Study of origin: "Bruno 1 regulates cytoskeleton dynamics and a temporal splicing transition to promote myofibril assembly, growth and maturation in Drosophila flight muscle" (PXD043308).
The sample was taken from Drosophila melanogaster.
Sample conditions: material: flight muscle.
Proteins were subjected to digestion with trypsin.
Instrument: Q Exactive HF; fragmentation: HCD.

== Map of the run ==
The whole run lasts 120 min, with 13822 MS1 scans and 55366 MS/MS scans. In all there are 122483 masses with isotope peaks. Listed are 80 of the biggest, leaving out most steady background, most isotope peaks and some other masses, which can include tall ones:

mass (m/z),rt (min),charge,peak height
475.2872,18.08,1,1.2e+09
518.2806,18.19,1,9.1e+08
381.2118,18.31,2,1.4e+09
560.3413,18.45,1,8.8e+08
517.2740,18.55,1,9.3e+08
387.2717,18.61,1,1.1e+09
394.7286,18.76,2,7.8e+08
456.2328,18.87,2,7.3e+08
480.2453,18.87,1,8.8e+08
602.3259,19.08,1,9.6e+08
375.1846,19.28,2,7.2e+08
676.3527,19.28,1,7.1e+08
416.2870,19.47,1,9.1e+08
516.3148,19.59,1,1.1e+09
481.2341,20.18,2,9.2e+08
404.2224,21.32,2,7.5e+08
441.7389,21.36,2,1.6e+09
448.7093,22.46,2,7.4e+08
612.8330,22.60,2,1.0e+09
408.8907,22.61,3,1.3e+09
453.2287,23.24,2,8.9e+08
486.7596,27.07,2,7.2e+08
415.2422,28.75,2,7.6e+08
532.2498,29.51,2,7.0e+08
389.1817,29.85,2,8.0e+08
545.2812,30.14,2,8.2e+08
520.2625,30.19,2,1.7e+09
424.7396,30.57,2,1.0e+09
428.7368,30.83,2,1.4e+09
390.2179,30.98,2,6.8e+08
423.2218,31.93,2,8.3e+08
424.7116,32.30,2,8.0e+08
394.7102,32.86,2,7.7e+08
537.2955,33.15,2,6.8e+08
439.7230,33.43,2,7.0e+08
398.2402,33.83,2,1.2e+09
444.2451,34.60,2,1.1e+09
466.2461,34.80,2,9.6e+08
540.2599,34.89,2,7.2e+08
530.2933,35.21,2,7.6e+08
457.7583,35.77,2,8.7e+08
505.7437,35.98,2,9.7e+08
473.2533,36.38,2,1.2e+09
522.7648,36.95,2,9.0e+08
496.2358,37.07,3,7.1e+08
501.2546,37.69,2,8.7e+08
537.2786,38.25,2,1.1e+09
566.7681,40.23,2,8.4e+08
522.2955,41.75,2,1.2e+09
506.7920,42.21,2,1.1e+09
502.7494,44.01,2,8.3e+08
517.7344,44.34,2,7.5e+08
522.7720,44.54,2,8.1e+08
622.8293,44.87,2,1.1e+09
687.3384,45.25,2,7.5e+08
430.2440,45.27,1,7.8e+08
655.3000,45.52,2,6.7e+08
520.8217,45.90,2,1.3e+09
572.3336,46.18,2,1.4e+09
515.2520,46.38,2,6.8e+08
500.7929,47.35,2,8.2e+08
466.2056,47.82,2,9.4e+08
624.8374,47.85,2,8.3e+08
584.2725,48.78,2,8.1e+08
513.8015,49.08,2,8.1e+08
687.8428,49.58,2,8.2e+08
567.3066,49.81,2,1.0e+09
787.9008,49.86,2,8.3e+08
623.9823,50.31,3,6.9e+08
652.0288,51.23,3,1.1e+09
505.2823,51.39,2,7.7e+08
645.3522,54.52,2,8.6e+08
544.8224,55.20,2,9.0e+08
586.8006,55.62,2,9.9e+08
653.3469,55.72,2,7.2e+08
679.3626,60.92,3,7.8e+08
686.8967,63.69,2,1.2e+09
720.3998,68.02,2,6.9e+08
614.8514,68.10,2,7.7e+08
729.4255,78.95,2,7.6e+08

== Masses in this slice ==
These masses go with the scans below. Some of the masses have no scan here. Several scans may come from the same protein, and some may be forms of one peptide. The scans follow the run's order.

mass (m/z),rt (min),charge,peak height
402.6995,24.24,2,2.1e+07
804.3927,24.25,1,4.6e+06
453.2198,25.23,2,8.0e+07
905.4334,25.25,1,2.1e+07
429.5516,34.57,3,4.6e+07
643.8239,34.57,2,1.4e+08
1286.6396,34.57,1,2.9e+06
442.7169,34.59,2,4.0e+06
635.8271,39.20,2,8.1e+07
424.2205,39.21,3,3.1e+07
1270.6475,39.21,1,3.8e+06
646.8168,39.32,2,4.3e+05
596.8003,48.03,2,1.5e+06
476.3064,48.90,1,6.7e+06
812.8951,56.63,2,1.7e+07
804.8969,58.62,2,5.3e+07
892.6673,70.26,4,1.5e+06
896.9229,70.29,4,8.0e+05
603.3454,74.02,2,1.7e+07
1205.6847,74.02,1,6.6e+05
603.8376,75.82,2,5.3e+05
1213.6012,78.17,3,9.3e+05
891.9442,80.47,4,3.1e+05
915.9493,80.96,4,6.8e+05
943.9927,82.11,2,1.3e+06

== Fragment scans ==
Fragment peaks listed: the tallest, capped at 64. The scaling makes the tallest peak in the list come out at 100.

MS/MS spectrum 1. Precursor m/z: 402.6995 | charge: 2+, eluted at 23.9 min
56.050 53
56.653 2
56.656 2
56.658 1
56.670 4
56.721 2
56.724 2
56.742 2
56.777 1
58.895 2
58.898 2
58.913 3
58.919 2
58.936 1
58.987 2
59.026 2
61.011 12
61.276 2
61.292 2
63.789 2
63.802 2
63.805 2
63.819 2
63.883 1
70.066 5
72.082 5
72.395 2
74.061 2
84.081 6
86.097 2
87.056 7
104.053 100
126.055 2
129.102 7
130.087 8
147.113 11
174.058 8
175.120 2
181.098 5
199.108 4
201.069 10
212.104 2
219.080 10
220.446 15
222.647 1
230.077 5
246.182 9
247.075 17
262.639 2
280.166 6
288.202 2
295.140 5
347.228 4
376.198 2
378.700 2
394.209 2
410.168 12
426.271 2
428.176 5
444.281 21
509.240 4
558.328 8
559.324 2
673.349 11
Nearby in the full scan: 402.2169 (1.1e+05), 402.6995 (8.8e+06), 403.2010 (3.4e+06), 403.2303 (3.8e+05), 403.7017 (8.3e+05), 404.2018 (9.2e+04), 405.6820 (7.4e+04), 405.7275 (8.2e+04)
Possible sequences:
1) MDNPTVK | 99%
Fragment ions:
56.050 53 n/a
56.653 2 n/a
56.656 2 n/a
56.658 1 n/a
56.670 4 n/a
56.721 2 n/a
56.724 2 n/a
56.742 2 n/a
56.777 1 n/a
58.895 2 n/a
58.898 2 n/a
58.913 3 n/a
58.919 2 n/a
58.936 1 n/a
58.987 2 n/a
59.026 2 n/a
61.011 12 n/a
61.276 2 n/a
61.292 2 n/a
63.789 2 n/a
63.802 2 n/a
63.805 2 n/a
63.819 2 n/a
63.883 1 n/a
70.066 5 P immonium
72.082 5 V immonium
72.395 2 n/a
74.061 2 T immonium
84.081 6 K-NH3 immonium
86.097 2 n/a
87.056 7 N immonium
104.053 100 M immonium
126.055 2 n/a
129.102 7 y1-H2O
130.087 8 y1-NH3
147.113 11 y1
174.058 8 n/a
175.120 2 n/a
181.098 5 PT-H2O internal
199.108 4 PT internal
201.069 10 n/a
212.104 2 NP internal
219.080 10 a2
220.446 15 n/a
222.647 1 y4 2+
230.077 5 DN internal
246.182 9 y2
247.075 17 b2
262.639 2 n/a
280.166 6 n/a
288.202 2 n/a
295.140 5 n/a
347.228 4 y3
376.198 2 n/a
378.700 2 n/a
394.209 2 n/a
410.168 12 n/a
426.271 2 y4-H2O
428.176 5 DNPT internal
444.281 21 y4
509.240 4 n/a
558.328 8 y5
559.324 2 n/a
673.349 11 y6

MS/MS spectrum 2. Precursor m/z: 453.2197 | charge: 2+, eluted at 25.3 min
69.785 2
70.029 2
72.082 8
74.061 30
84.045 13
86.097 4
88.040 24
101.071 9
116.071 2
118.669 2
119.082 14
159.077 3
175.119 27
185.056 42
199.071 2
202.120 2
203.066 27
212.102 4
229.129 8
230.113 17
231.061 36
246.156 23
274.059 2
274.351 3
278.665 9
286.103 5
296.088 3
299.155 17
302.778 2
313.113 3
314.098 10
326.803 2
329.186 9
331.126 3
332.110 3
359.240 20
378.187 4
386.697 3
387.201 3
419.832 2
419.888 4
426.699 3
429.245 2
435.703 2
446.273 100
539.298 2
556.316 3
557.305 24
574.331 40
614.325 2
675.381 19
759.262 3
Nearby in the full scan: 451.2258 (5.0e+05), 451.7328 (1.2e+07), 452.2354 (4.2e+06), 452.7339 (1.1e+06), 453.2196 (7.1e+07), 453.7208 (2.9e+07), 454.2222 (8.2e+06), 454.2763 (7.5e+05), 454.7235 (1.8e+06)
Possible sequences:
1) DDTQSLAR | 99%
Fragment ions:
69.785 2 n/a
70.029 2 n/a
72.082 8 n/a
74.061 30 T immonium
84.045 13 Q-NH3 immonium
86.097 4 L/I immonium
88.040 24 a1
101.071 9 Q immonium
116.071 2 n/a
118.669 2 n/a
119.082 14 n/a
159.077 3 n/a
175.119 27 y1
185.056 42 n/a
199.071 2 n/a
202.120 2 TQ-CO internal
203.066 27 a2
212.102 4 TQ-H2O internal
229.129 8 y2-NH3
230.113 17 TQ internal
231.061 36 b2
246.156 23 y2
274.059 2 n/a
274.351 3 n/a
278.665 9 y5-H2O 2+
286.103 5 n/a
296.088 3 n/a
299.155 17 n/a
302.778 2 n/a
313.113 3 n/a
314.098 10 b3-H2O
326.803 2 n/a
329.186 9 y6-H2O 2+
331.126 3 n/a
332.110 3 b3
359.240 20 y3
378.187 4 n/a
386.697 3 y7-H2O 2+
387.201 3 n/a
419.832 2 n/a
419.888 4 n/a
426.699 3 n/a
429.245 2 y4-NH3
435.703 2 n/a
446.273 100 y4
539.298 2 n/a
556.316 3 y5-H2O
557.305 24 y5-NH3
574.331 40 y5
614.325 2 n/a
675.381 19 y6
759.262 3 n/a

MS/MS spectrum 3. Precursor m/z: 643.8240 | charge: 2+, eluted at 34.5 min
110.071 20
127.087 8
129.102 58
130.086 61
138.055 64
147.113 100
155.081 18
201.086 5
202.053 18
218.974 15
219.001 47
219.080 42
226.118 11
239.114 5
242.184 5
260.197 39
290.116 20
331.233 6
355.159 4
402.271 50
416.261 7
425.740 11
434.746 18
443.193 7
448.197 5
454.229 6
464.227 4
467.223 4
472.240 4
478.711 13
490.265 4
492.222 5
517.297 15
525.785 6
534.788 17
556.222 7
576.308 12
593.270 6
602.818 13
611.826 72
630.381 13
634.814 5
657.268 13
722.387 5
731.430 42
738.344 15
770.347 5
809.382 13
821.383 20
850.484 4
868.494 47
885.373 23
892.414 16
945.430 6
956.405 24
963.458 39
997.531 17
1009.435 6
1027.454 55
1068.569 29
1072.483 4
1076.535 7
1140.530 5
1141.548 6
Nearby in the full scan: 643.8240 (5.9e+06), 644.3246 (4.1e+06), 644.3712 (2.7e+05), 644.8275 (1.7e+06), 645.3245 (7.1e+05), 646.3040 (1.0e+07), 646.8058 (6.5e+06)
Possible sequences:
1) AM[Oxidation]AEHTIDAAIK | 99%
Fragment ions:
110.071 20 H immonium
127.087 8 n/a
129.102 58 y1-H2O
130.086 61 y1-NH3
138.055 64 n/a
147.113 100 y1
155.081 18 b2-CH4SO
201.086 5 AE internal
202.053 18 n/a
218.974 15 n/a
219.001 47 n/a
219.080 42 b2
226.118 11 b3-CH4SO
239.114 5 HT internal
242.184 5 y2-H2O
260.197 39 y2
290.116 20 b3
331.233 6 y3
355.159 4 b4-CH4SO
402.271 50 y4
416.261 7 n/a
425.740 11 y8-H2O 2+
434.746 18 y8 2+
443.193 7 b8 2+
448.197 5 n/a
454.229 6 n/a
464.227 4 n/a
467.223 4 HTID internal
472.240 4 n/a
478.711 13 b9 2+
490.265 4 y9-H2O 2+
492.222 5 b5-CH4SO
517.297 15 y5
525.785 6 y10-H2O 2+
534.788 17 y10 2+
556.222 7 b5
576.308 12 n/a
593.270 6 b6-CH4SO
602.818 13 n/a
611.826 72 parent-CH4SO 2+
630.381 13 y6
634.814 5 parent-H2O 2+
657.268 13 b6
722.387 5 n/a
731.430 42 y7
738.344 15 n/a
770.347 5 b7
809.382 13 n/a
821.383 20 b8-CH4SO
850.484 4 y8-H2O
868.494 47 y8
885.373 23 b8
892.414 16 b9-CH4SO
945.430 6 n/a
956.405 24 b9
963.458 39 b10-CH4SO
997.531 17 y9
1009.435 6 b10-H2O
1027.454 55 b10
1068.569 29 y10
1072.483 4 n/a
1076.535 7 b11-CH4SO
1140.530 5 b11
1141.548 6 n/a

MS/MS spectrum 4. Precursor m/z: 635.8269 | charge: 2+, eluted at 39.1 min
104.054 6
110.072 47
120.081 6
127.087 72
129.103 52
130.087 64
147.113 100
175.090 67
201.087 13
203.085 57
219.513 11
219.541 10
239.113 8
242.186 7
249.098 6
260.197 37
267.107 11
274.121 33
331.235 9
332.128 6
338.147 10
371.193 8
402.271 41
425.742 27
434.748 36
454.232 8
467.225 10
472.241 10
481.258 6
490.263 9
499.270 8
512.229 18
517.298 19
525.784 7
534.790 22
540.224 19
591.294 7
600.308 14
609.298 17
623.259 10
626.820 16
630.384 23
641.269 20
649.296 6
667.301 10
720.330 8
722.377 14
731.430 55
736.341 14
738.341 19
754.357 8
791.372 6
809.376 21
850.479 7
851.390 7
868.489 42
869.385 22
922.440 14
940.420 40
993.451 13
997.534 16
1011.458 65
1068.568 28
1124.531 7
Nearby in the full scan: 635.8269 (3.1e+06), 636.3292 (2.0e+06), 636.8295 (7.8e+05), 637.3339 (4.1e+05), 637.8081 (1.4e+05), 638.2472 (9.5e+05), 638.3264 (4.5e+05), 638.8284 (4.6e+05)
Relative to scan 3, the neutral mass is about 15.99 Da lighter. The peaks in common include that scan's y5, y6, y7, y8, y8 2+, y9, y10 and y10 2+. Moved by the same mass: that scan's b2 to 203.085, b3 to 274.121, b5 to 540.224, b6 to 641.269, b7 to 754.357.
Possible sequences:
1) AMAEHTIDAAIK | 99%
Fragment ions:
104.054 6 M immonium
110.072 47 H immonium
120.081 6 n/a
127.087 72 n/a
129.103 52 y1-H2O
130.087 64 y1-NH3
147.113 100 y1
175.090 67 a2
201.087 13 AE internal
203.085 57 b2
219.513 11 n/a
219.541 10 n/a
239.113 8 HT internal
242.186 7 y2-H2O
249.098 6 EH-H2O internal
260.197 37 y2
267.107 11 EH internal
274.121 33 b3
331.235 9 y3
332.128 6 MAE internal
338.147 10 AEH internal
371.193 8 IDAA internal
402.271 41 y4
425.742 27 y8-H2O 2+
434.748 36 y8 2+
454.232 8 n/a
467.225 10 HTID internal
472.241 10 n/a
481.258 6 n/a
490.263 9 y9-H2O 2+
499.270 8 y9 2+
512.229 18 a5
517.298 19 y5
525.784 7 y10-H2O 2+
534.790 22 y10 2+
540.224 19 b5
591.294 7 n/a
600.308 14 y11 2+
609.298 17 n/a
623.259 10 b6-H2O
626.820 16 parent-H2O 2+
630.384 23 y6
641.269 20 b6
649.296 6 n/a
667.301 10 n/a
720.330 8 n/a
722.377 14 n/a
731.430 55 y7
736.341 14 b7-H2O
738.341 19 n/a
754.357 8 b7
791.372 6 n/a
809.376 21 n/a
850.479 7 y8-H2O
851.390 7 n/a
868.489 42 y8
869.385 22 b8
922.440 14 n/a
940.420 40 b9
993.451 13 b10-H2O
997.534 16 y9
1011.458 65 b10
1068.568 28 y10
1124.531 7 b11

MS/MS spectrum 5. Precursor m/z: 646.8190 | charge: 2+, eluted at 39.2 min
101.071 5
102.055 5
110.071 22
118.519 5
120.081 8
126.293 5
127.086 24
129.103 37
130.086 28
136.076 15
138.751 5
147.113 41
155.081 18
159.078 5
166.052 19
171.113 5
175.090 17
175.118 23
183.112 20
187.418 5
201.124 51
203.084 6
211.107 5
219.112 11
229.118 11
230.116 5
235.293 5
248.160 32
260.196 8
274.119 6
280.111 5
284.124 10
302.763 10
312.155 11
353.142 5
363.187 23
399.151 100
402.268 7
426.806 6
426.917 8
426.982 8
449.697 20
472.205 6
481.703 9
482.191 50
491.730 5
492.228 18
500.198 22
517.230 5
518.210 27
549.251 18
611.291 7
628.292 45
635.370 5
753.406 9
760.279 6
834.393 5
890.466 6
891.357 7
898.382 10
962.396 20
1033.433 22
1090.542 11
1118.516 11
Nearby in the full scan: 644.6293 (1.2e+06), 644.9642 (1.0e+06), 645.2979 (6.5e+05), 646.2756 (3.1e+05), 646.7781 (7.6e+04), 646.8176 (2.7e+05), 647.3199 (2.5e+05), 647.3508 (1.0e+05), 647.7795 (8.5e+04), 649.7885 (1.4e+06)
Relative to scan 4, the neutral mass is about 21.98 Da heavier. Recurring here: scan 4's b2, b3, y1, y2 and y4. Moved by the same mass: scan 4's b8 to 891.357, b9 to 962.396, b10 to 1033.433, y7 to 753.406, y8 to 890.466.
Possible sequences:
1) AMAEHTIDAAIK with a sodium ion in place of a proton (+21.982 Da); the site is not settled | 90%
Fragment ions:
101.071 5 n/a
102.055 5 E immonium
110.071 22 H immonium
118.519 5 n/a
120.081 8 n/a
126.293 5 n/a
127.086 24 n/a
129.103 37 y1-H2O
130.086 28 y1-NH3
136.076 15 n/a
138.751 5 n/a
147.113 41 y1
155.081 18 n/a
159.078 5 n/a
166.052 19 n/a
171.113 5 n/a
175.090 17 a2
175.118 23 n/a
183.112 20 n/a
187.418 5 n/a
201.124 51 n/a
203.084 6 b2
211.107 5 n/a
219.112 11 n/a
229.118 11 n/a
230.116 5 n/a
235.293 5 n/a
248.160 32 n/a
260.196 8 y2
274.119 6 b3
280.111 5 n/a
284.124 10 n/a
302.763 10 n/a
312.155 11 n/a
353.142 5 n/a
363.187 23 n/a
399.151 100 n/a
402.268 7 y4
426.806 6 n/a
426.917 8 n/a
426.982 8 n/a
449.697 20 n/a
472.205 6 n/a
481.703 9 b9 2+
482.191 50 n/a
491.730 5 n/a
492.228 18 n/a
500.198 22 n/a
517.230 5 n/a
518.210 27 n/a
549.251 18 n/a
611.291 7 y11 2+
628.292 45 n/a
635.370 5 n/a
753.406 9 y7
760.279 6 n/a
834.393 5 n/a
890.466 6 y8
891.357 7 b8
898.382 10 n/a
962.396 20 b9
1033.433 22 b10
1090.542 11 y10
1118.516 11 n/a

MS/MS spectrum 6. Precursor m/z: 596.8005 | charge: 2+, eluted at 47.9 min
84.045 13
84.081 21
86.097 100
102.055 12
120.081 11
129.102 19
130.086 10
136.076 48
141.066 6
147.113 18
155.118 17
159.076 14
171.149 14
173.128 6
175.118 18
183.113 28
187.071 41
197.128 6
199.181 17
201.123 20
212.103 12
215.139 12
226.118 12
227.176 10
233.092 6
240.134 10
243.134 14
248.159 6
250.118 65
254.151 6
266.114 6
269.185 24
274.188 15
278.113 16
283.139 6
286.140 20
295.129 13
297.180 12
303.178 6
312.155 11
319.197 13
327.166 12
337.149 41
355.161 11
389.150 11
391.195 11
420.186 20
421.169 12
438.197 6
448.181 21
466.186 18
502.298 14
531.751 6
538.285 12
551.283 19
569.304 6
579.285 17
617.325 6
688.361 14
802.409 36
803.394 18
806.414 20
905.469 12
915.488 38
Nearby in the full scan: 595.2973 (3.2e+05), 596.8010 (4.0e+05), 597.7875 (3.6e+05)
Possible sequences:
1) NYLNADVEVR | 99%
Fragment ions:
84.045 13 E-H2O immonium
84.081 21 n/a
86.097 100 L/I immonium
102.055 12 E immonium
120.081 11 n/a
129.102 19 n/a
130.086 10 n/a
136.076 48 Y immonium
141.066 6 n/a
147.113 18 n/a
155.118 17 n/a
159.076 14 n/a
171.149 14 n/a
173.128 6 n/a
175.118 18 y1
183.113 28 n/a
187.071 41 n/a
197.128 6 n/a
199.181 17 n/a
201.123 20 n/a
212.103 12 n/a
215.139 12 n/a
226.118 12 n/a
227.176 10 n/a
233.092 6 n/a
240.134 10 n/a
243.134 14 n/a
248.159 6 n/a
250.118 65 a2
254.151 6 n/a
266.114 6 n/a
269.185 24 n/a
274.188 15 y2
278.113 16 b2
283.139 6 n/a
286.140 20 ADV internal
295.129 13 n/a
297.180 12 n/a
303.178 6 n/a
312.155 11 n/a
319.197 13 n/a
327.166 12 n/a
337.149 41 n/a
355.161 11 n/a
389.150 11 n/a
391.195 11 b3
420.186 20 n/a
421.169 12 n/a
438.197 6 n/a
448.181 21 n/a
466.186 18 n/a
502.298 14 y4
531.751 6 n/a
538.285 12 n/a
551.283 19 n/a
569.304 6 n/a
579.285 17 n/a
617.325 6 y5
688.361 14 y6
802.409 36 y7
803.394 18 n/a
806.414 20 n/a
905.469 12 n/a
915.488 38 y8

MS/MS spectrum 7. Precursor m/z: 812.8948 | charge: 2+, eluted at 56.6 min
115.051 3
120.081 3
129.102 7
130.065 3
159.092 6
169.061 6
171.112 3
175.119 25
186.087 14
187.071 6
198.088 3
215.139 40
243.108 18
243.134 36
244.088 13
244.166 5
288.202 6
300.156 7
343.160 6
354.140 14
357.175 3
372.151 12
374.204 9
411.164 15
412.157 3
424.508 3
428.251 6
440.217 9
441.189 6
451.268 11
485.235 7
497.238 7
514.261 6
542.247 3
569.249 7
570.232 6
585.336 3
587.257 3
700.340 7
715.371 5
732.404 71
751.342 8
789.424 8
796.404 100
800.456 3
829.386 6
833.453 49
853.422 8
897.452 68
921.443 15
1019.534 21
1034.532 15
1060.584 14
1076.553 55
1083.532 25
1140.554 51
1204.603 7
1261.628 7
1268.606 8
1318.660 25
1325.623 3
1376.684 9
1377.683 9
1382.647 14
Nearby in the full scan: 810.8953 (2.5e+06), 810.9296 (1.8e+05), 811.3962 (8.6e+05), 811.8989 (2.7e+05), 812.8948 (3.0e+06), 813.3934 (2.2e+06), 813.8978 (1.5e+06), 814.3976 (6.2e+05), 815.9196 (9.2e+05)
Possible sequences:
1) IEGGQGWTPTM[Oxidation]YIR | 99%
Fragment ions:
115.051 3 GG internal
120.081 3 n/a
129.102 7 n/a
130.065 3 n/a
159.092 6 W immonium
169.061 6 EG-H2O internal
171.112 3 n/a
175.119 25 y1
186.087 14 GQ internal
187.071 6 EG internal
198.088 3 n/a
215.139 40 a2
243.108 18 GGQ internal
243.134 36 b2
244.088 13 n/a
244.166 5 n/a
288.202 6 y2
300.156 7 b3
343.160 6 n/a
354.140 14 n/a
357.175 3 b4
372.151 12 EGGQ internal
374.204 9 n/a
411.164 15 n/a
412.157 3 TM[Oxidation]Y internal
424.508 3 n/a
428.251 6 n/a
440.217 9 y7-H2O 2+
441.189 6 n/a
451.268 11 y3
485.235 7 b5
497.238 7 n/a
514.261 6 n/a
542.247 3 n/a
569.249 7 n/a
570.232 6 n/a
585.336 3 n/a
587.257 3 n/a
700.340 7 n/a
715.371 5 n/a
732.404 71 y6-CH4SO
751.342 8 n/a
789.424 8 n/a
796.404 100 y6
800.456 3 n/a
829.386 6 b8
833.453 49 y7-CH4SO
853.422 8 n/a
897.452 68 y7
921.443 15 n/a
1019.534 21 y8-CH4SO
1034.532 15 n/a
1060.584 14 n/a
1076.553 55 y9-CH4SO
1083.532 25 y8
1140.554 51 y9
1204.603 7 n/a
1261.628 7 y11-CH4SO
1268.606 8 y10
1318.660 25 y12-CH4SO
1325.623 3 y11
1376.684 9 n/a
1377.683 9 n/a
1382.647 14 y12

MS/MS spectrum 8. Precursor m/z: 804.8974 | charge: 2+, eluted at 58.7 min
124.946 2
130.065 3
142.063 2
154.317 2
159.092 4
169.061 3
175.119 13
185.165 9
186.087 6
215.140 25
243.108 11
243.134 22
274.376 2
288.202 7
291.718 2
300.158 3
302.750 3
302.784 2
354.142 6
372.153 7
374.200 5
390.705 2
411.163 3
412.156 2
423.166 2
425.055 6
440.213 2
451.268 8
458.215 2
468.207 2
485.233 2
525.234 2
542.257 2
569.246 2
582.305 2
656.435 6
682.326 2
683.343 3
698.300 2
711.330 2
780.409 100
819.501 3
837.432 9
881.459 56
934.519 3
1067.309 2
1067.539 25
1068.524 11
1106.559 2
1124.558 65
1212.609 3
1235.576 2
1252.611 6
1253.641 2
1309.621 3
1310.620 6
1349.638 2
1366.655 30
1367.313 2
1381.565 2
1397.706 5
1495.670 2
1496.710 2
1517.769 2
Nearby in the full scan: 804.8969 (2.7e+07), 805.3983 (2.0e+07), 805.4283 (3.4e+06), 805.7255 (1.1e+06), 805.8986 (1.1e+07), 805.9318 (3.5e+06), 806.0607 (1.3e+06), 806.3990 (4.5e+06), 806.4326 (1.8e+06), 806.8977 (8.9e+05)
Compared with scan 7, the neutral mass is about 15.99 Da lighter. Recurring here: scan 7's b2, b3, b5, y1, y2 and y3. Moved by the same mass: scan 7's y6 to 780.409, y7 to 881.459, y8 to 1067.539, y9 to 1124.558, y10 to 1252.611.
Possible sequences:
1) IEGGQGWTPTMYIR | 99%
Fragment ions:
124.946 2 n/a
130.065 3 n/a
142.063 2 n/a
154.317 2 n/a
159.092 4 W immonium
169.061 3 n/a
175.119 13 y1
185.165 9 n/a
186.087 6 GQ internal
215.140 25 a2
243.108 11 GGQ internal
243.134 22 b2
274.376 2 n/a
288.202 7 y2
291.718 2 n/a
300.158 3 b3
302.750 3 n/a
302.784 2 n/a
354.142 6 n/a
372.153 7 EGGQ internal
374.200 5 n/a
390.705 2 n/a
411.163 3 n/a
412.156 2 n/a
423.166 2 n/a
425.055 6 n/a
440.213 2 n/a
451.268 8 y3
458.215 2 n/a
468.207 2 b5-NH3
485.233 2 b5
525.234 2 b6-NH3
542.257 2 b6
569.246 2 n/a
582.305 2 y4
656.435 6 n/a
682.326 2 n/a
683.343 3 y5
698.300 2 n/a
711.330 2 n/a
780.409 100 y6
819.501 3 n/a
837.432 9 n/a
881.459 56 y7
934.519 3 n/a
1067.309 2 n/a
1067.539 25 y8
1068.524 11 n/a
1106.559 2 y9-H2O
1124.558 65 y9
1212.609 3 n/a
1235.576 2 y10-NH3
1252.611 6 y10
1253.641 2 n/a
1309.621 3 y11
1310.620 6 n/a
1349.638 2 y12-NH3
1366.655 30 y12
1367.313 2 n/a
1381.565 2 n/a
1397.706 5 n/a
1495.670 2 y13
1496.710 2 n/a
1517.769 2 n/a

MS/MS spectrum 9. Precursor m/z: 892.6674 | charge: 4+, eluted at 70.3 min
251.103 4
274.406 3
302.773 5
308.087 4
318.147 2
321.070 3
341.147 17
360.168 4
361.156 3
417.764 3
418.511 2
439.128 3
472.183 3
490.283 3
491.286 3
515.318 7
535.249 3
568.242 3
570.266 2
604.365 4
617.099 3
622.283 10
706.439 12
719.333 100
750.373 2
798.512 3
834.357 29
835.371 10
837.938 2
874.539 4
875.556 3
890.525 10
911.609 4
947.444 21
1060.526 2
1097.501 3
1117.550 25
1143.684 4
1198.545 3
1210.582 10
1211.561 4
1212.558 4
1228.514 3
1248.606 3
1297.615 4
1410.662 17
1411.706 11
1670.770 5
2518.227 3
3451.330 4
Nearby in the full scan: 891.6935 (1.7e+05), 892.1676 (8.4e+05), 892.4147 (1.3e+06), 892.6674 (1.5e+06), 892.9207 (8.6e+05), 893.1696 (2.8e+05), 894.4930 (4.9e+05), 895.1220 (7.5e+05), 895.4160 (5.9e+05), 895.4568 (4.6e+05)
Possible sequences:
1) SIC[Carbamidomethyl]C[Carbamidomethyl]PSSGVHIVLPGYYSPDQMGLLDPSTSDGR with an M+2 precursor | 90%
Fragment ions:
251.103 4 YS internal
274.406 3 n/a
302.773 5 n/a
308.087 4 n/a
318.147 2 PGY internal
321.070 3 C[Carbamidomethyl]C[Carbamidomethyl] internal
341.147 17 PDQ internal
360.168 4 y7 2+
361.156 3 b3
417.764 3 n/a
418.511 2 n/a
439.128 3 n/a
472.183 3 PDQM internal
490.283 3 n/a
491.286 3 n/a
515.318 7 n/a
535.249 3 y5
568.242 3 PGYYS internal
570.266 2 n/a
604.365 4 n/a
617.099 3 n/a
622.283 10 y6
706.439 12 n/a
719.333 100 y7
750.373 2 n/a
798.512 3 n/a
834.357 29 y8
835.371 10 n/a
837.938 2 n/a
874.539 4 n/a
875.556 3 n/a
890.525 10 n/a
911.609 4 n/a
947.444 21 y9
1060.526 2 y10
1097.501 3 n/a
1117.550 25 y11
1143.684 4 n/a
1198.545 3 b11
1210.582 10 n/a
1211.561 4 n/a
1212.558 4 n/a
1228.514 3 n/a
1248.606 3 y12
1297.615 4 b12
1410.662 17 b13
1411.706 11 n/a
1670.770 5 n/a
2518.227 3 n/a
3451.330 4 n/a

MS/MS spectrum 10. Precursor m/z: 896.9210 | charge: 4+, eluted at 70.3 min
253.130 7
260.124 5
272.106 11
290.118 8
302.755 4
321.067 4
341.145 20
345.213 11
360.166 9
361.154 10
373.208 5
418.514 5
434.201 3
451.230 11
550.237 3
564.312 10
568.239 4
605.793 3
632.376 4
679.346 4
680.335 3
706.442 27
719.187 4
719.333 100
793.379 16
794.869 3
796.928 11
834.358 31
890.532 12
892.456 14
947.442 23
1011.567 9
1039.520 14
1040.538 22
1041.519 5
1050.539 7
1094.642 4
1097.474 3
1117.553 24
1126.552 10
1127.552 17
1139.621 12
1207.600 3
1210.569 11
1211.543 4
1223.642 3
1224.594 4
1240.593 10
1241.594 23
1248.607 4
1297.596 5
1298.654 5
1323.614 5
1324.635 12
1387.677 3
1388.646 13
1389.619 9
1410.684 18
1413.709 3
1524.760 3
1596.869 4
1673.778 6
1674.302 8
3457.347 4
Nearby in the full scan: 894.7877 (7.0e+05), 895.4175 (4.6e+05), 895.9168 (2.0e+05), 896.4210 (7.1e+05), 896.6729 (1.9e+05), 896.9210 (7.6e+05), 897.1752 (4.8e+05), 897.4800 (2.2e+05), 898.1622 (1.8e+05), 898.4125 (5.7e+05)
Possible sequences:
1) SIC[Carbamidomethyl]C[Carbamidomethyl]PSSGVHIVLP[Oxidation]GYYSPDQMGLLDPSTSDGR with an M+3 precursor | 65%
2) SIC[Carbamidomethyl]C[Carbamidomethyl]PSSGVHIVLPGYYSPDQM[Oxidation]GLLDPSTSDGR with an M+3 precursor | 20%
Positional isomers that this scan does not fully resolve.
Fragment ions (first sequence):
253.130 7 n/a
260.124 5 n/a
272.106 11 n/a
290.118 8 n/a
302.755 4 n/a
321.067 4 n/a
341.145 20 PDQ internal
345.213 11 n/a
360.166 9 y7 2+
361.154 10 b3
373.208 5 n/a
418.514 5 n/a
434.201 3 y4
451.230 11 n/a
550.237 3 n/a
564.312 10 n/a
568.239 4 n/a
605.793 3 n/a
632.376 4 n/a
679.346 4 n/a
680.335 3 n/a
706.442 27 n/a
719.187 4 n/a
719.333 100 y7
793.379 16 n/a
794.869 3 y15 2+
796.928 11 n/a
834.358 31 y8
890.532 12 n/a
892.456 14 n/a
947.442 23 y9
1011.567 9 n/a
1039.520 14 n/a
1040.538 22 n/a
1041.519 5 n/a
1050.539 7 n/a
1094.642 4 n/a
1097.474 3 n/a
1117.553 24 y11
1126.552 10 n/a
1127.552 17 n/a
1139.621 12 n/a
1207.600 3 n/a
1210.569 11 n/a
1211.543 4 n/a
1223.642 3 n/a
1224.594 4 n/a
1240.593 10 y23-NH3 2+
1241.594 23 n/a
1248.607 4 y12
1297.596 5 b12
1298.654 5 n/a
1323.614 5 n/a
1324.635 12 n/a
1387.677 3 n/a
1388.646 13 n/a
1389.619 9 n/a
1410.684 18 b13
1413.709 3 n/a
1524.760 3 n/a
1596.869 4 n/a
1673.778 6 n/a
1674.302 8 n/a
3457.347 4 n/a

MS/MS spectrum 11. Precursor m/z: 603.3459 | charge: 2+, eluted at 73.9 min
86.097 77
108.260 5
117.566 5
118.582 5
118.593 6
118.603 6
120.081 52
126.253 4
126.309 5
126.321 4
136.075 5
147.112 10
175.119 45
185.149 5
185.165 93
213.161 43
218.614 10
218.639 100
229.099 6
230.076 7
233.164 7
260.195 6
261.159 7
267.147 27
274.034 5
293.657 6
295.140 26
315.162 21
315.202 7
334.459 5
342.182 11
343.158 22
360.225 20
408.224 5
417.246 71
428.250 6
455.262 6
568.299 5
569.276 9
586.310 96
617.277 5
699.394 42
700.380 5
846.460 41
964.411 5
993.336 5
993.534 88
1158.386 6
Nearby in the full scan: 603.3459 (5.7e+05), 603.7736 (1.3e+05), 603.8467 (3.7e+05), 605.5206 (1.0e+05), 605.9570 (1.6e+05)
Possible sequences:
1) VIFFLPWQR | 99%
Fragment ions:
86.097 77 L/I immonium
108.260 5 n/a
117.566 5 n/a
118.582 5 n/a
118.593 6 n/a
118.603 6 n/a
120.081 52 F immonium
126.253 4 n/a
126.309 5 n/a
126.321 4 n/a
136.075 5 n/a
147.112 10 n/a
175.119 45 y1
185.149 5 n/a
185.165 93 a2
213.161 43 b2
218.614 10 n/a
218.639 100 n/a
229.099 6 n/a
230.076 7 n/a
233.164 7 IF-CO internal
260.195 6 n/a
261.159 7 IF internal
267.147 27 n/a
274.034 5 n/a
293.657 6 y4 2+
295.140 26 n/a
315.162 21 n/a
315.202 7 n/a
334.459 5 n/a
342.182 11 n/a
343.158 22 n/a
360.225 20 b3
408.224 5 n/a
417.246 71 n/a
428.250 6 n/a
455.262 6 n/a
568.299 5 y4-H2O
569.276 9 y4-NH3
586.310 96 y4
617.277 5 n/a
699.394 42 y5
700.380 5 n/a
846.460 41 y6
964.411 5 n/a
993.336 5 n/a
993.534 88 y7
1158.386 6 n/a

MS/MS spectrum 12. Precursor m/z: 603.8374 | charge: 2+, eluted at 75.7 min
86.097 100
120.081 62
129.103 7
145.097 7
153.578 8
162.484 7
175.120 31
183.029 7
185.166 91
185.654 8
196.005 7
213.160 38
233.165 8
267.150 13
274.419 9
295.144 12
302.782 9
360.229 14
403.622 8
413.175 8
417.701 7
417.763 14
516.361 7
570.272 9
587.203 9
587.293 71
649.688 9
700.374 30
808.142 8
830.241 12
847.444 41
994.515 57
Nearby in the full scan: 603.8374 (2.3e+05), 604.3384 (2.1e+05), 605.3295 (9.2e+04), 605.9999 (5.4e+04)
Compared with scan 11, the neutral mass is about 0.98 Da heavier. The peaks in common include scan 11's b2, b3 and y1. Moved by the same mass: scan 11's y4 to 587.293, y5 to 700.374, y6 to 847.444, y7 to 994.515.
Possible sequences:
1) VIFFLPWQ[Deamidated]R | 95%
Fragment ions:
86.097 100 L/I immonium
120.081 62 F immonium
129.103 7 n/a
145.097 7 n/a
153.578 8 n/a
162.484 7 n/a
175.120 31 y1
183.029 7 n/a
185.166 91 a2
185.654 8 n/a
196.005 7 n/a
213.160 38 b2
233.165 8 n/a
267.150 13 FF-CO internal
274.419 9 n/a
295.144 12 FF internal
302.782 9 n/a
360.229 14 b3
403.622 8 n/a
413.175 8 n/a
417.701 7 n/a
417.763 14 n/a
516.361 7 n/a
570.272 9 y4-NH3
587.203 9 n/a
587.293 71 y4
649.688 9 n/a
700.374 30 y5
808.142 8 n/a
830.241 12 n/a
847.444 41 y6
994.515 57 y7

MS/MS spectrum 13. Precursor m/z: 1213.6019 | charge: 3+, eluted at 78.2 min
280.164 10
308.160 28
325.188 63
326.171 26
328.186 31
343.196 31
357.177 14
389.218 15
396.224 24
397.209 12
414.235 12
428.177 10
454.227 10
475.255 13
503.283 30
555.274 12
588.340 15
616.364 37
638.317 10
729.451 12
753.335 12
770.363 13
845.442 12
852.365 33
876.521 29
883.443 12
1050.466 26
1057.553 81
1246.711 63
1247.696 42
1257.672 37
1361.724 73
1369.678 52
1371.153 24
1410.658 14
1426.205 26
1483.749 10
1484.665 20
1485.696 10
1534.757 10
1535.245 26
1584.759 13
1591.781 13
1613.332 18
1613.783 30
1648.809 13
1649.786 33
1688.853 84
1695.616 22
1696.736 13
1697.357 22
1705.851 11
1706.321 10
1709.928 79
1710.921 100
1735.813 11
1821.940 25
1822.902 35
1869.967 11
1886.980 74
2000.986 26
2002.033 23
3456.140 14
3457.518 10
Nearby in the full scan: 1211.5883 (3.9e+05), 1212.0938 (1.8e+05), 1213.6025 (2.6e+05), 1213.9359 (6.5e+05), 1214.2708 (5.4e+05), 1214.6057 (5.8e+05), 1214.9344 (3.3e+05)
Possible sequences:
1) QTIAGTTDLPC[Carbamidomethyl]EITHNPTPTEDEIQFILNEIK | 90%
Fragment ions:
280.164 10 n/a
308.160 28 n/a
325.188 63 b3-H2O
326.171 26 b3-NH3
328.186 31 n/a
343.196 31 b3
357.177 14 LNE internal
389.218 15 IQF internal
396.224 24 b4-H2O
397.209 12 b4-NH3
414.235 12 b4
428.177 10 n/a
454.227 10 b5-NH3
475.255 13 n/a
503.283 30 y4
555.274 12 b6-NH3
588.340 15 n/a
616.364 37 y5
638.317 10 n/a
729.451 12 y6
753.335 12 n/a
770.363 13 b8-H2O
845.442 12 n/a
852.365 33 n/a
876.521 29 y7
883.443 12 b9-H2O
1050.466 26 n/a
1057.553 81 n/a
1246.711 63 y10
1247.696 42 n/a
1257.672 37 n/a
1361.724 73 y11
1369.678 52 y23 2+
1371.153 24 n/a
1410.658 14 n/a
1426.205 26 y24 2+
1483.749 10 y25 2+
1484.665 20 b14-NH3
1485.696 10 n/a
1534.757 10 n/a
1535.245 26 n/a
1584.759 13 y27 2+
1591.781 13 n/a
1613.332 18 n/a
1613.783 30 n/a
1648.809 13 y29 2+
1649.786 33 n/a
1688.853 84 y14
1695.616 22 n/a
1696.736 13 n/a
1697.357 22 n/a
1705.851 11 n/a
1706.321 10 n/a
1709.928 79 n/a
1710.921 100 n/a
1735.813 11 b16-NH3
1821.940 25 n/a
1822.902 35 n/a
1869.967 11 y16-NH3
1886.980 74 y16
2000.986 26 y17
2002.033 23 n/a
3456.140 14 n/a
3457.518 10 n/a

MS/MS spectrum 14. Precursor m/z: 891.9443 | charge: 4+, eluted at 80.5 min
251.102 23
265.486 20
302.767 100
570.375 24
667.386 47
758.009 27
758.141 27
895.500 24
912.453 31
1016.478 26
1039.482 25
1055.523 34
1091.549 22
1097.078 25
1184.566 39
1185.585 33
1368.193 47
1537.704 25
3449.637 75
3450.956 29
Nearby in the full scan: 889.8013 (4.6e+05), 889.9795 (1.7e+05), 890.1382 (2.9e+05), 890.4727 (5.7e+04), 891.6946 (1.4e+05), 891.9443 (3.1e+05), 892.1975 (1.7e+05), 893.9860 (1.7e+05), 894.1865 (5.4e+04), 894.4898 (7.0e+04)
Possible sequences:
1) IEGGQGWTPTM[Oxidation]YIRLVQDFGLEC[Carbamidomethyl]EVAQHLAK with an M+2 precursor | 55%
2) IEGGQGWTPTM[Oxidation]YIRLVQ[Deamidated]DFGLEC[Carbamidomethyl]EVAQHLAK with an M+1 precursor | 5%
Deamidation and a 13C precursor both add about 1 Da.
Fragment ions (first sequence):
251.102 23 n/a
265.486 20 n/a
302.767 100 n/a
570.375 24 n/a
667.386 47 y6
758.009 27 n/a
758.141 27 n/a
895.500 24 y8
912.453 31 n/a
1016.478 26 n/a
1039.482 25 n/a
1055.523 34 y9
1091.549 22 n/a
1097.078 25 n/a
1184.566 39 y10
1185.585 33 n/a
1368.193 47 n/a
1537.704 25 n/a
3449.637 75 y30
3450.956 29 n/a

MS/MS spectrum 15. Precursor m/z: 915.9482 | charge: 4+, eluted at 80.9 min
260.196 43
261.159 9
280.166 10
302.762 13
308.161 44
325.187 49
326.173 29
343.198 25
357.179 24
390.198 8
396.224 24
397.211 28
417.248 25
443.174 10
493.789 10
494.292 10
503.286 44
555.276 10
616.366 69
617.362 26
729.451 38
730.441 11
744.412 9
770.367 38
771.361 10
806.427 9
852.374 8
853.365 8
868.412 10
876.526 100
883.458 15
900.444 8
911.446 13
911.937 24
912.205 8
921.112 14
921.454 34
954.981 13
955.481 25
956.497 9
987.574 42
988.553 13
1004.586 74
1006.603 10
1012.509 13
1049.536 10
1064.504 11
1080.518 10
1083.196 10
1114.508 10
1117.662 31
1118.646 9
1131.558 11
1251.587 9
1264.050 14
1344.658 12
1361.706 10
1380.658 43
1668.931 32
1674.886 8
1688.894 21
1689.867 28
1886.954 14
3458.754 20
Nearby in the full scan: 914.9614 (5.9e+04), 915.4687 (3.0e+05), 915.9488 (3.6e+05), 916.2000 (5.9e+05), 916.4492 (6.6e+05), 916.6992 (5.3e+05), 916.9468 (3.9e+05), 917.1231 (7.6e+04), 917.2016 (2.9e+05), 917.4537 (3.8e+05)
Possible sequences:
1) QTIAGTTDLPC[Carbamidomethyl]EITHNPTPTEDEIQFILNEIK and a sodium ion in place of a proton (+21.982 Da), position not fixed by the fragments | 40%
Fragment ions:
260.196 43 y2
261.159 9 FI internal
280.166 10 n/a
302.762 13 n/a
308.161 44 n/a
325.187 49 b3-H2O
326.173 29 b3-NH3
343.198 25 b3
357.179 24 LNE internal
390.198 8 n/a
396.224 24 b4-H2O
397.211 28 b4-NH3
417.248 25 n/a
443.174 10 n/a
493.789 10 y8-H2O 2+
494.292 10 y8-H2O 2+ isotope
503.286 44 y4
555.276 10 b6-NH3
616.366 69 y5
617.362 26 n/a
729.451 38 y6
730.441 11 n/a
744.412 9 n/a
770.367 38 b8-H2O
771.361 10 b8-NH3
806.427 9 n/a
852.374 8 n/a
853.365 8 n/a
868.412 10 b16-NH3 2+
876.526 100 y7
883.458 15 b9-H2O
900.444 8 n/a
911.446 13 parent-H2O 4+
911.937 24 n/a
912.205 8 n/a
921.112 14 n/a
921.454 34 n/a
954.981 13 y16 2+
955.481 25 y16 2+ isotope
956.497 9 n/a
987.574 42 n/a
988.553 13 n/a
1004.586 74 y8
1006.603 10 n/a
1012.509 13 n/a
1049.536 10 n/a
1064.504 11 n/a
1080.518 10 y18 2+
1083.196 10 y28 3+
1114.508 10 n/a
1117.662 31 y9
1118.646 9 n/a
1131.558 11 n/a
1251.587 9 n/a
1264.050 14 b23-NH3 2+
1344.658 12 n/a
1361.706 10 y11
1380.658 43 y23 2+
1668.931 32 n/a
1674.886 8 n/a
1688.894 21 n/a
1689.867 28 n/a
1886.954 14 n/a
3458.754 20 n/a

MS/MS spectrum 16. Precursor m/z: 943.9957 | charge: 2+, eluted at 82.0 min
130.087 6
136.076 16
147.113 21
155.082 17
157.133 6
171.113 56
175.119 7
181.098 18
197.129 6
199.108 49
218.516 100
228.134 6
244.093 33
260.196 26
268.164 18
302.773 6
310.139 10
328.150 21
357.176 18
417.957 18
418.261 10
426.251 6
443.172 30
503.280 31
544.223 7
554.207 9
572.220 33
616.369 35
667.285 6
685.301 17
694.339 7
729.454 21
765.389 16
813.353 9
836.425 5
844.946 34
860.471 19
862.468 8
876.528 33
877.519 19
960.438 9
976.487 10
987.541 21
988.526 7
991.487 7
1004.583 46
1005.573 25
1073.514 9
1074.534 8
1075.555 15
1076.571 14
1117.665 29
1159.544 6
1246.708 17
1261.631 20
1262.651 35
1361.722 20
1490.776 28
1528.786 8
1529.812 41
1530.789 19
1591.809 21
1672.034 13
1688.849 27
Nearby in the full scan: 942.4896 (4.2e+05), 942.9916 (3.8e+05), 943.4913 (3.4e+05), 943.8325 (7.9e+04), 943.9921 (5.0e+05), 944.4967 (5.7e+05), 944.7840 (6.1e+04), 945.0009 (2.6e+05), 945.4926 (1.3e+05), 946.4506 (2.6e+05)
Against scan 13, the neutral mass is about 1751.81 Da lighter. The peaks in common include that scan's y4, y5, y6, y7, y10, y11 and y14.
Possible sequences:
1) PTPTEDEIQFILNEIK | 99%
Fragment ions:
130.087 6 y1-NH3
136.076 16 n/a
147.113 21 y1
155.082 17 n/a
157.133 6 n/a
171.113 56 a2
175.119 7 n/a
181.098 18 b2-H2O
197.129 6 n/a
199.108 49 b2
218.516 100 n/a
228.134 6 LN internal
244.093 33 NE internal
260.196 26 y2
268.164 18 a3
302.773 6 n/a
310.139 10 PTE-H2O internal
328.150 21 PTE internal
357.176 18 LNE internal
417.957 18 n/a
418.261 10 n/a
426.251 6 n/a
443.172 30 n/a
503.280 31 y4
544.223 7 n/a
554.207 9 n/a
572.220 33 PTEDE internal
616.369 35 y5
667.285 6 n/a
685.301 17 PTEDEI internal
694.339 7 n/a
729.454 21 y6
765.389 16 n/a
813.353 9 n/a
836.425 5 y14-NH3 2+
844.946 34 y14 2+
860.471 19 n/a
862.468 8 n/a
876.528 33 y7
877.519 19 n/a
960.438 9 n/a
976.487 10 n/a
987.541 21 y8-NH3
988.526 7 n/a
991.487 7 n/a
1004.583 46 y8
1005.573 25 n/a
1073.514 9 n/a
1074.534 8 n/a
1075.555 15 n/a
1076.571 14 n/a
1117.665 29 y9
1159.544 6 n/a
1246.708 17 y10
1261.631 20 n/a
1262.651 35 n/a
1361.722 20 y11
1490.776 28 y12
1528.786 8 n/a
1529.812 41 n/a
1530.789 19 n/a
1591.809 21 y13
1672.034 13 n/a
1688.849 27 y14

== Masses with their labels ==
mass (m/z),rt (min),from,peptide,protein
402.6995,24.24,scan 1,MDNPTVK,Gpo1
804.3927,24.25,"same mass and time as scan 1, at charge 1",MDNPTVK,Gpo1
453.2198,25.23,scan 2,DDTQSLAR,Gpo1
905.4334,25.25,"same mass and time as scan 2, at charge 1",DDTQSLAR,Gpo1
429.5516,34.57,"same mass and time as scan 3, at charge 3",AM[Oxidation]AEHTIDAAIK,Gpo1
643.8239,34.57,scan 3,AM[Oxidation]AEHTIDAAIK,Gpo1
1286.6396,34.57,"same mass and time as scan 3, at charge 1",AM[Oxidation]AEHTIDAAIK,Gpo1
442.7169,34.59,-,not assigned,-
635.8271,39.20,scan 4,AMAEHTIDAAIK,Gpo1
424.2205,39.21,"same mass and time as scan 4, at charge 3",AMAEHTIDAAIK,Gpo1
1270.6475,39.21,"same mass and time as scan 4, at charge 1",AMAEHTIDAAIK,Gpo1
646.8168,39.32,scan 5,AMAEHTIDAAIK with a sodium ion in place of a proton (+21.982 Da) (unlocalised),Gpo1
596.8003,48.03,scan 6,NYLNADVEVR,Gpo1
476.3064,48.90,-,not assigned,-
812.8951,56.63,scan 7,IEGGQGWTPTM[Oxidation]YIR,Gpo1
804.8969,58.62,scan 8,IEGGQGWTPTMYIR,Gpo1
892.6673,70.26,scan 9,SIC[Carbamidomethyl]C[Carbamidomethyl]PSSGVHIVLPGYYSPDQMGLLDPSTSDGR with an M+2 precursor,Gpo1
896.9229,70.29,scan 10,SIC[Carbamidomethyl]C[Carbamidomethyl]PSSGVHIVLP[Oxidation]GYYSPDQMGLLDPSTSDGR with an M+3 precursor (site uncertain),Gpo1
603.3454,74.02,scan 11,VIFFLPWQR,Gpo1
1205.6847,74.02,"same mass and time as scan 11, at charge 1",VIFFLPWQR,Gpo1
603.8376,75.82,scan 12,VIFFLPWQ[Deamidated]R,Gpo1
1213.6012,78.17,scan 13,QTIAGTTDLPC[Carbamidomethyl]EITHNPTPTEDEIQFILNEIK,Gpo1
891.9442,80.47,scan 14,IEGGQGWTPTM[Oxidation]YIRLVQDFGLEC[Carbamidomethyl]EVAQHLAK with an M+2 precursor (uncertain),"Gpo1, if the peptide is right"
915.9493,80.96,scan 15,QTIAGTTDLPC[Carbamidomethyl]EITHNPTPTEDEIQFILNEIK + a sodium ion in place of a proton (+21.982 Da) (site open) (only a guess),"Gpo1, if the peptide is right"
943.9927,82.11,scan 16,PTPTEDEIQFILNEIK,Gpo1

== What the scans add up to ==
- Scans 1, 2, 3, 4, 5, 6, 7, 8, 9, 10, 11, 12, 13 and 16: 9 peptides of Glycerol-3-phosphate dehydrogenase (Gpo1, Q7K569). These scans cover residues 293-383, 404-411, 435-446 and 464-477 of its 724 residues. Scans 14 and 15 may belong here too.